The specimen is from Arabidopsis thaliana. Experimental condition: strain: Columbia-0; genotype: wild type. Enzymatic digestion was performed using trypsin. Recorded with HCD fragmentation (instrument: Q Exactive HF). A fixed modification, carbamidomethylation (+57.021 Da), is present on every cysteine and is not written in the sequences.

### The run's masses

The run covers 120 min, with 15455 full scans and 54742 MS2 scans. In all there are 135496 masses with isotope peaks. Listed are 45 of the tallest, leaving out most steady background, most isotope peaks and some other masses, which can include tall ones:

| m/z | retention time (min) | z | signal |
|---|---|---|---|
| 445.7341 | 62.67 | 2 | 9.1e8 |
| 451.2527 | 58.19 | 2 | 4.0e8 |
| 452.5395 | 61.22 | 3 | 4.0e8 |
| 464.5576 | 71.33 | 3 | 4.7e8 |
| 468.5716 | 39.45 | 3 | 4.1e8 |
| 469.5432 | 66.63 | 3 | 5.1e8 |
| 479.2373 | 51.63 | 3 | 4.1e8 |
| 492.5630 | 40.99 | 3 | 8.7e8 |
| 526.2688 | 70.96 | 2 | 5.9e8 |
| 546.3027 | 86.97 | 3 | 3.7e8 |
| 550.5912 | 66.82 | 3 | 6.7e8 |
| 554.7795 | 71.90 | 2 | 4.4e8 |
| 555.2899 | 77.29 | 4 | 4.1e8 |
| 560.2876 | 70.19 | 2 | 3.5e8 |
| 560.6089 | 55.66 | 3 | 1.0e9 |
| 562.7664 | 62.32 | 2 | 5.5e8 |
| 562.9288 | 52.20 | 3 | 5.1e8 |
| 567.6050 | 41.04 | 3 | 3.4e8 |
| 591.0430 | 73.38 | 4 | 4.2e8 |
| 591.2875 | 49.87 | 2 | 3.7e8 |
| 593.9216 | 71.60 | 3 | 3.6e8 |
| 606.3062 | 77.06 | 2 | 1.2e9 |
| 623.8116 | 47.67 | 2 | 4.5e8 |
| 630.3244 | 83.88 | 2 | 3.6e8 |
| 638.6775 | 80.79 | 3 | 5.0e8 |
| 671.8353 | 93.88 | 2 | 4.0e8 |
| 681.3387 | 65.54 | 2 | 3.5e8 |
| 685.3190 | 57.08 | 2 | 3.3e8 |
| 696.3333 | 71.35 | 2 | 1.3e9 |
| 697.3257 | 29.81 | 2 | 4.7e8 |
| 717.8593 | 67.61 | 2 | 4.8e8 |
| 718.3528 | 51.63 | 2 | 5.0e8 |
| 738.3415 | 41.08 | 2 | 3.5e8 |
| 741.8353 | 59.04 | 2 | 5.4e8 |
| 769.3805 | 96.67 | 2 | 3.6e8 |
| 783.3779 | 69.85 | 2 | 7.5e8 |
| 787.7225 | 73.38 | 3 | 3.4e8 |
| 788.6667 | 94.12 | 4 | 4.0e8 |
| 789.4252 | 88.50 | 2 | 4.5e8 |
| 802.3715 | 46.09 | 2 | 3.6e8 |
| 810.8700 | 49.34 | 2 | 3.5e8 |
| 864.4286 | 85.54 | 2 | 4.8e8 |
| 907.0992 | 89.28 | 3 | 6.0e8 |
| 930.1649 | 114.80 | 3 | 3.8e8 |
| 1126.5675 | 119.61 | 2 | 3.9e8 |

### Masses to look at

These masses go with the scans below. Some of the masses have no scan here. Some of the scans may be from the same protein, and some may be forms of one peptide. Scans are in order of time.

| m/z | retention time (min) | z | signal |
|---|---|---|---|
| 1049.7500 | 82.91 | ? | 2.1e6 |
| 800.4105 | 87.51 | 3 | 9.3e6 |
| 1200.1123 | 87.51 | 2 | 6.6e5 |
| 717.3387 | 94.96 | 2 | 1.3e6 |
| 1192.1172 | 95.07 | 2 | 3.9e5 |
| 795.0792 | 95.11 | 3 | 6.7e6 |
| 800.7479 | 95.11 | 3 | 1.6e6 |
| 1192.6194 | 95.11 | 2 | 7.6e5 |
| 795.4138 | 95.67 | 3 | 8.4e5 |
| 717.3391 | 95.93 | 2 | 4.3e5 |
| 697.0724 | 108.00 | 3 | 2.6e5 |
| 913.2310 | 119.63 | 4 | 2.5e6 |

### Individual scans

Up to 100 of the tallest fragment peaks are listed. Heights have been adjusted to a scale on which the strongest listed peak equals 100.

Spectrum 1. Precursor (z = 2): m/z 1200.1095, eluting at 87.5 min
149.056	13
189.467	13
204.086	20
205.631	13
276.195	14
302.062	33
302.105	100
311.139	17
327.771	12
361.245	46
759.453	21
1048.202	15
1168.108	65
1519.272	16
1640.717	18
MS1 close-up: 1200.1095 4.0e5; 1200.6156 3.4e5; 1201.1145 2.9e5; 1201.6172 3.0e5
Possible identities:
- FYLEDSM[Oxidation]ISRPGLDGEIVTIK (60%)
Matched peaks:
b2 311.139
y3 361.245
y7 759.453
precursor-64(2+) 1168.108

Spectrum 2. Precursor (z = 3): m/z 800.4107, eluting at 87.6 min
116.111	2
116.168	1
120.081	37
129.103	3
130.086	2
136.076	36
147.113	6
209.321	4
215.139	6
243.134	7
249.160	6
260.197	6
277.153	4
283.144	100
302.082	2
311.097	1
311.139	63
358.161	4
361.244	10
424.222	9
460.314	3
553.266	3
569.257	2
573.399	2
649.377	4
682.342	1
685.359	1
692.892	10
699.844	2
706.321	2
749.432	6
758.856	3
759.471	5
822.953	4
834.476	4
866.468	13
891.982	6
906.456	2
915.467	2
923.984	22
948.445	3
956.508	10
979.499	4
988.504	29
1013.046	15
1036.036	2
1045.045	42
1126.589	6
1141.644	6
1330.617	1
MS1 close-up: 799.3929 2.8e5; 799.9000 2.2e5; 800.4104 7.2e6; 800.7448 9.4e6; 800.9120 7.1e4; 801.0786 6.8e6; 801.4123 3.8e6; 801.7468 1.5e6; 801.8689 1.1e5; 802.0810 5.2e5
Possible identities:
- FYLEDSM[Oxidation]ISRPGLDGEIVTIK (99%)
Matched peaks:
immonium F 120.081
y1-18 129.103
y1-17 130.086
immonium Y 136.076
y1 147.113
TI internal 215.139
LE internal 243.134
YL-28 internal 249.160
y2 260.197
YL internal 277.153
a2 283.144
b2 311.139
LED internal 358.161
y3 361.244
b3 424.222
y4 460.314
b4 553.266
PGLDGE internal 569.257
y5 573.399
y12(2+) 649.377
y13(2+) 692.892
y14(2+) 749.432
y15(2+) 822.953
y16(2+) 866.468
y17-64(2+) 891.982
y17-17(2+) 915.467
y17(2+) 923.984
y18-64(2+) 956.508
y18-18(2+) 979.499
y18(2+) 988.504
y19-64(2+) 1013.046
y19-18(2+) 1036.036
y19(2+) 1045.045
y11 1141.644

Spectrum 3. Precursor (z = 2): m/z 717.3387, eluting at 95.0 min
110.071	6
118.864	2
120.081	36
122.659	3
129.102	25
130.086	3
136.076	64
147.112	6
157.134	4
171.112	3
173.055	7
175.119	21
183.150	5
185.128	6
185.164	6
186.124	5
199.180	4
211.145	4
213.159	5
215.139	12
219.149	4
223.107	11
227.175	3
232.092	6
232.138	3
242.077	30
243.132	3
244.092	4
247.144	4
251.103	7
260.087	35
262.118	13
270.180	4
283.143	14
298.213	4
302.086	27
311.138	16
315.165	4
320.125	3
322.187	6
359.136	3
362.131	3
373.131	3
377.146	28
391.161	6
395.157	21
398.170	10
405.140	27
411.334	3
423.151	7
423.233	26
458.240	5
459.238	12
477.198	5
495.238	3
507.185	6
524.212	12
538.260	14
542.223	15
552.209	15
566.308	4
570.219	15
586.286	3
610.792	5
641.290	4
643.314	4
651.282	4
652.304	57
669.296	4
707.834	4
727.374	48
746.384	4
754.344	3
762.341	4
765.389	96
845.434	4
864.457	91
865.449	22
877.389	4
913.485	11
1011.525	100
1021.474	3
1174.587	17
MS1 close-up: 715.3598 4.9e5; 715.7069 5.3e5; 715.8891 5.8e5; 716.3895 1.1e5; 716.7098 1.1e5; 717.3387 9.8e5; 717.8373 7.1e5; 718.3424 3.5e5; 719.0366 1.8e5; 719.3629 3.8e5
Possible identities:
- N[Deamidated]GSYFVLNDTFR (99%)
Matched peaks:
immonium F 120.081
immonium Y 136.076
b2 173.055
y1 175.119
VL-28 internal 185.164
VL internal 213.159
FV-28 internal 219.149
SY-28 internal 223.107
a3 232.092
b3-18 242.077
FV internal 247.144
SY internal 251.103
b3 260.087
YF-28 internal 283.143
YF internal 311.138
y2 322.187
a4 395.157
SYF internal 398.170
b4-18 405.140
b4 423.151
y3 423.233
y4 538.260
a5 542.223
b5-18 552.209
b5 570.219
b6-18 651.282
y5 652.304
y6 765.389
y7 864.457
y8 1011.525
y9 1174.587

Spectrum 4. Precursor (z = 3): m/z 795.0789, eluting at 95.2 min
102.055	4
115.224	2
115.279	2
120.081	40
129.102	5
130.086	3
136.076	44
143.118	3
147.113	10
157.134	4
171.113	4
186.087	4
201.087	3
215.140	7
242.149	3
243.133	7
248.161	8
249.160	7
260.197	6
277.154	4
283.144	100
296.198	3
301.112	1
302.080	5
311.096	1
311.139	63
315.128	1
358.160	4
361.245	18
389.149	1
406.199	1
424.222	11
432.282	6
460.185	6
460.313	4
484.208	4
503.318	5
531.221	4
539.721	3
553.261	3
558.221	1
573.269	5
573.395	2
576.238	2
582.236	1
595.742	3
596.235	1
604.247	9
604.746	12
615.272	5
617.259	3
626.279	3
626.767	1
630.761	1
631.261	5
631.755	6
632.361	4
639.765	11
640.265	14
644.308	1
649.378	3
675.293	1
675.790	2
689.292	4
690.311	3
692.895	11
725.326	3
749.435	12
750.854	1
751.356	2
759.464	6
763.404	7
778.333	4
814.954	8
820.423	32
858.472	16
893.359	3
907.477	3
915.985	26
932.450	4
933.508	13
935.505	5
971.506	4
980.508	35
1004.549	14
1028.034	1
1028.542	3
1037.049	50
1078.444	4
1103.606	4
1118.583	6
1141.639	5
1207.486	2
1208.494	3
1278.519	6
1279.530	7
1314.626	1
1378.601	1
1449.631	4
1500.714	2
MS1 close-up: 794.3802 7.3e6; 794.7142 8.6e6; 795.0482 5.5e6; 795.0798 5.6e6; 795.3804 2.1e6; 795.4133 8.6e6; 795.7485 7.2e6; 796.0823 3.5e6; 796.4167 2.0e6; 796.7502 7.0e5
Compared with scan 2, the neutral mass is about 16.00 Da lighter. Recurring here: that scan's y2, y3, y4, y5, y11, y12(2+), y13(2+) and y14(2+). Moved by the same mass, divided by the ion's charge: scan 2's y15(2+) to 814.954, y16(2+) to 858.472, y17(2+) to 915.985, y18(2+) to 980.508, y19(2+) to 1037.049.
Possible identities:
- FYLEDSMISRPGLDGEIVTIK (99%)
Matched peaks:
immonium E 102.055
immonium F 120.081
y1-18 129.102
y1-17 130.086
immonium Y 136.076
GL-28 internal 143.118
y1 147.113
GL internal 171.113
TI internal 215.140
LE internal 243.133
YL-28 internal 249.160
y2 260.197
YL internal 277.154
a2 283.144
b2 311.139
LED internal 358.160
y3 361.245
YLE internal 406.199
b3 424.222
y4 460.313
b4 553.261
y5 573.395
y12(2+) 649.378
y13(2+) 692.895
y14(2+) 749.435
y7 759.464
y15(2+) 814.954
y16(2+) 858.472
y17-17(2+) 907.477
y17(2+) 915.985
y18-18(2+) 971.506
y18(2+) 980.508
y19-18(2+) 1028.034
y19-17(2+) 1028.542
y19(2+) 1037.049
y20(2+) 1118.583
y11 1141.639
Another precursor seems to contribute: GFCHLYDGQEAVAIGMEAAITK/3 at m/z 794.38, with y2 248.161, y4 432.282, y5 503.318, b5 615.272, y6 632.361, y7 763.404, b6 778.333, y8 820.423, b7 893.359, y9 933.508, y10 1004.549, b9 1078.444, y11 1103.606, b10 1207.486, b11 1278.519

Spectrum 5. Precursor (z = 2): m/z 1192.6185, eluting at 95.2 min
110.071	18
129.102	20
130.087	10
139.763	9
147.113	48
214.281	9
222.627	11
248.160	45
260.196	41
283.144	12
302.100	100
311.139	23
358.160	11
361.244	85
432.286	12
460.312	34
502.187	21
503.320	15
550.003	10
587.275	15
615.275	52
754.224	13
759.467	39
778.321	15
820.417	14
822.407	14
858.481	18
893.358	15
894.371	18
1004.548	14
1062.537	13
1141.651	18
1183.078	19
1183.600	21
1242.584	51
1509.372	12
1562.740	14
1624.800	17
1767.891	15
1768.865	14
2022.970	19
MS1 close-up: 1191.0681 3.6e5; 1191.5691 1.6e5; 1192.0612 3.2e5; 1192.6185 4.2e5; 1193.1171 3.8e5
Possible identities:
- FYLEDSMISRPGLDGEIVTIK via the M+1 peak (90%)
Matched peaks:
y1-18 129.102
y1-17 130.087
y1 147.113
y2 260.196
a2 283.144
DGE internal 302.100
b2 311.139
LED internal 358.160
y3 361.244
y4 460.312
y7 759.467
y16(2+) 858.481
b19(2+) 1062.537
y11 1141.651
precursor-17(2+) 1183.600
b10 1242.584
b14 1624.800
b18 2022.970

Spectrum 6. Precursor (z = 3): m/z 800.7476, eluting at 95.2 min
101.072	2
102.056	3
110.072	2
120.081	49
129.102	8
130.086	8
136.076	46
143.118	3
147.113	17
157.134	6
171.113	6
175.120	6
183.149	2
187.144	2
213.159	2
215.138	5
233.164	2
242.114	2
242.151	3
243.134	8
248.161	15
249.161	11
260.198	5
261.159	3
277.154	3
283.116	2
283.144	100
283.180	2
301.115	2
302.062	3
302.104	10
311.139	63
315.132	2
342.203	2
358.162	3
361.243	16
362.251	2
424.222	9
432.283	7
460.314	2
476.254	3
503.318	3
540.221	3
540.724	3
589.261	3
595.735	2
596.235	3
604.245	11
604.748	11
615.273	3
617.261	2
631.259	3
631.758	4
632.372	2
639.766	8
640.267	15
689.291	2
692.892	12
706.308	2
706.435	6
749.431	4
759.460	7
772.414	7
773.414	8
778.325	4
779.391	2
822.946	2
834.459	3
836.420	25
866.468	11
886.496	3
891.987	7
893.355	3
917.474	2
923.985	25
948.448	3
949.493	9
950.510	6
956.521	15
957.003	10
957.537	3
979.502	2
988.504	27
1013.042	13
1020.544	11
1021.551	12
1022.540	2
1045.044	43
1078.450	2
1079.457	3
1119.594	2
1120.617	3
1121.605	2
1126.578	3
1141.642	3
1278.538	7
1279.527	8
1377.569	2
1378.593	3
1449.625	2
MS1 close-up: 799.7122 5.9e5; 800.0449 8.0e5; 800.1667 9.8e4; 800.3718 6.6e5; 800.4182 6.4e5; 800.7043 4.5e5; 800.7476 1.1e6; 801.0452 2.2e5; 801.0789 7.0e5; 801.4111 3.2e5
Possible identities:
- FYLEDSM[Oxidation]ISRPGLDGEIVTIK via the M+1 peak (99%)
Matched peaks:
immonium E 102.056
immonium F 120.081
y1-18 129.102
y1-17 130.086
immonium Y 136.076
GL-28 internal 143.118
y1 147.113
GL internal 171.113
TI-28 internal 187.144
IV internal 213.159
TI internal 215.138
LE internal 243.134
YL-28 internal 249.161
y2 260.198
YL internal 277.154
a2 283.144
b2 311.139
EIV internal 342.203
LED internal 358.162
y3 361.243
b3 424.222
y4 460.314
y13(2+) 692.892
y14(2+) 749.431
y7 759.460
y15(2+) 822.946
y16(2+) 866.468
y17-64(2+) 891.987
y17(2+) 923.985
y18-18(2+) 979.502
y18(2+) 988.504
y19-64(2+) 1013.042
y19(2+) 1045.044
y20(2+) 1126.578
y11 1141.642

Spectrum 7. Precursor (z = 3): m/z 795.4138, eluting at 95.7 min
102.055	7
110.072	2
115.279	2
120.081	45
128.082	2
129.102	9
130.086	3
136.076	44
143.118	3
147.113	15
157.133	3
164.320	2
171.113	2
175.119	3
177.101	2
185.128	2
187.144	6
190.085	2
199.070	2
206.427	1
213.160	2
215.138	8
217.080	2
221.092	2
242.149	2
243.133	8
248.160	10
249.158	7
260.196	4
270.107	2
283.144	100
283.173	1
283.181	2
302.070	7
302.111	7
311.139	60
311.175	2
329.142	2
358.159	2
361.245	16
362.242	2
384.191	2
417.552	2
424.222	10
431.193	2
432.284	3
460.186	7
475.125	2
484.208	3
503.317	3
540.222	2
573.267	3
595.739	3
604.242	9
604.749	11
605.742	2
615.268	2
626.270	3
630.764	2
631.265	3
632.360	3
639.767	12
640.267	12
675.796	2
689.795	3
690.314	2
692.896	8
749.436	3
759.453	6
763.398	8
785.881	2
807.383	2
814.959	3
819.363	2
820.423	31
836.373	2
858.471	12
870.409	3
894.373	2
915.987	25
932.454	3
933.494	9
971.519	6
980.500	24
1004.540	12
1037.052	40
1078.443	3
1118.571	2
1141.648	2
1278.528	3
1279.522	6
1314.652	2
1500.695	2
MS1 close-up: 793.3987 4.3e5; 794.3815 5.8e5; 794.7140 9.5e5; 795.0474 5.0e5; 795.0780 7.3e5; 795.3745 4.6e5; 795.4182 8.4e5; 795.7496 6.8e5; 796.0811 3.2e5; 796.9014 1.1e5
Possible identities:
- FYLEDSMISRPGLDGEIVTIK via the M+1 peak (99%)
Matched peaks:
immonium E 102.055
immonium F 120.081
y1-18 129.102
y1-17 130.086
immonium Y 136.076
GL-28 internal 143.118
y1 147.113
GL internal 171.113
TI-28 internal 187.144
IV internal 213.160
TI internal 215.138
LE internal 243.133
y2 260.196
a2 283.144
b2 311.139
LED internal 358.159
y3 361.245
b3 424.222
b12-17(2+) 690.314
y13(2+) 692.896
y14(2+) 749.436
y7 759.453
y15(2+) 814.959
y16(2+) 858.471
y17(2+) 915.987
y18(2+) 980.500
y19(2+) 1037.052
y20(2+) 1118.571
y11 1141.648

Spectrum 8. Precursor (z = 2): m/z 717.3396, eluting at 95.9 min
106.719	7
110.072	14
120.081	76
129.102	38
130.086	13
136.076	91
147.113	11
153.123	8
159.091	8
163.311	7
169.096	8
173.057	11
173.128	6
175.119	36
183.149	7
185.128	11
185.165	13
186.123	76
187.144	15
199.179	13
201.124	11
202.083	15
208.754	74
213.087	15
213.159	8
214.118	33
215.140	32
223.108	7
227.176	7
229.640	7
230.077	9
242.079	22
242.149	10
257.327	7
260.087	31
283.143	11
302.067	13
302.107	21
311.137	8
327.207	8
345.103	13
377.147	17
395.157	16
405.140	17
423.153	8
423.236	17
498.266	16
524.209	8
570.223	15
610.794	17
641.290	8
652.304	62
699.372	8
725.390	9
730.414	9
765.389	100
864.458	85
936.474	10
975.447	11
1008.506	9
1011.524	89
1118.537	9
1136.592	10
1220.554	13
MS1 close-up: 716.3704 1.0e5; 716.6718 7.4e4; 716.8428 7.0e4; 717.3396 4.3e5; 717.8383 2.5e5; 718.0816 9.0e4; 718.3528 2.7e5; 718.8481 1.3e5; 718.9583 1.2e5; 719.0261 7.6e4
Same precursor as scan 3. Shared peaks include scan 3's b4, b5, y1, y3, y5, y6, y7 and y8.
Possible identities:
- N[Deamidated]GSYFVLNDTFR (99%)
Matched peaks:
immonium F 120.081
immonium Y 136.076
b2 173.057
y1 175.119
VL-28 internal 185.165
ND-28 internal 202.083
VL internal 213.159
ND internal 230.077
b3-18 242.079
b3 260.087
YF-28 internal 283.143
YF internal 311.137
a4 395.157
b4-18 405.140
b4 423.153
y3 423.236
b5 570.223
y5 652.304
y6 765.389
y7 864.458
y8 1011.524

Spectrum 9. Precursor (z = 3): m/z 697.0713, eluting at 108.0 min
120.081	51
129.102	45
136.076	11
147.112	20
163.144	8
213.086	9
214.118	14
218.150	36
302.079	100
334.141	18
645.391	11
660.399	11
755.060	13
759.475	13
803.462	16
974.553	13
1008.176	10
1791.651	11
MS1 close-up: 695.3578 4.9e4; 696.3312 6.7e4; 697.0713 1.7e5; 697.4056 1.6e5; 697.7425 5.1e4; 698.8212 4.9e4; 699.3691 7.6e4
Possible identities:
- KSFALIVQSLAQSAGTLQVK (90%)
Matched peaks:
immonium F 120.081
y1-18 129.102
y1 147.112
y6 645.391
b6 660.399
b7 759.475
y8 803.462
b9 974.553

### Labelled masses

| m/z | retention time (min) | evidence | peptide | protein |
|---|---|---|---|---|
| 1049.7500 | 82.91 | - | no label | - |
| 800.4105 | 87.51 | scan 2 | FYLEDSM[Oxidation]ISRPGLDGEIVTIK | Nuclear transport factor 2 (NTF2) family protein with RNA binding (RRM-RBD-RNP motifs) domain-containing protein (F4IT98) |
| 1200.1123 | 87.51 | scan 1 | FYLEDSM[Oxidation]ISRPGLDGEIVTIK (uncertain) | Nuclear transport factor 2 (NTF2) family protein with RNA binding (RRM-RBD-RNP motifs) domain-containing protein (F4IT98), if the peptide is right |
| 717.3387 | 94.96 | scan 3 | N[Deamidated]GSYFVLNDTFR | Nuclear transport factor 2 (NTF2) family protein with RNA binding (RRM-RBD-RNP motifs) domain-containing protein (F4IT98) |
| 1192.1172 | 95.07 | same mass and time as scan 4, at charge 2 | FYLEDSMISRPGLDGEIVTIK | Nuclear transport factor 2 (NTF2) family protein with RNA binding (RRM-RBD-RNP motifs) domain-containing protein (F4IT98) |
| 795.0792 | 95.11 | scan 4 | FYLEDSMISRPGLDGEIVTIK | Nuclear transport factor 2 (NTF2) family protein with RNA binding (RRM-RBD-RNP motifs) domain-containing protein (F4IT98) |
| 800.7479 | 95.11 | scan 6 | FYLEDSM[Oxidation]ISRPGLDGEIVTIK via the M+1 peak | Nuclear transport factor 2 (NTF2) family protein with RNA binding (RRM-RBD-RNP motifs) domain-containing protein (F4IT98) |
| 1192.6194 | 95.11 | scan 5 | FYLEDSMISRPGLDGEIVTIK via the M+1 peak | Nuclear transport factor 2 (NTF2) family protein with RNA binding (RRM-RBD-RNP motifs) domain-containing protein (F4IT98) |
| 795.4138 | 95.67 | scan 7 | FYLEDSMISRPGLDGEIVTIK via the M+1 peak | Nuclear transport factor 2 (NTF2) family protein with RNA binding (RRM-RBD-RNP motifs) domain-containing protein (F4IT98) |
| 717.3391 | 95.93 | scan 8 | N[Deamidated]GSYFVLNDTFR | Nuclear transport factor 2 (NTF2) family protein with RNA binding (RRM-RBD-RNP motifs) domain-containing protein (F4IT98) |
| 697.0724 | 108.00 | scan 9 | KSFALIVQSLAQSAGTLQVK | Nuclear transport factor 2 (NTF2) family protein with RNA binding (RRM-RBD-RNP motifs) domain-containing protein (F4IT98) |
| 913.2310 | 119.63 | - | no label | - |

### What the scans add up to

- Scans 2, 3, 4, 5, 6, 7, 8 and 9: 3 peptides of Nuclear transport factor 2 (NTF2) family protein with RNA binding (RRM-RBD-RNP motifs) domain-containing protein (At2g03640, F4IT98). These scans cover residues 37-57, 119-130 and 216-235 of its 453 residues. Scan 1 may belong here too.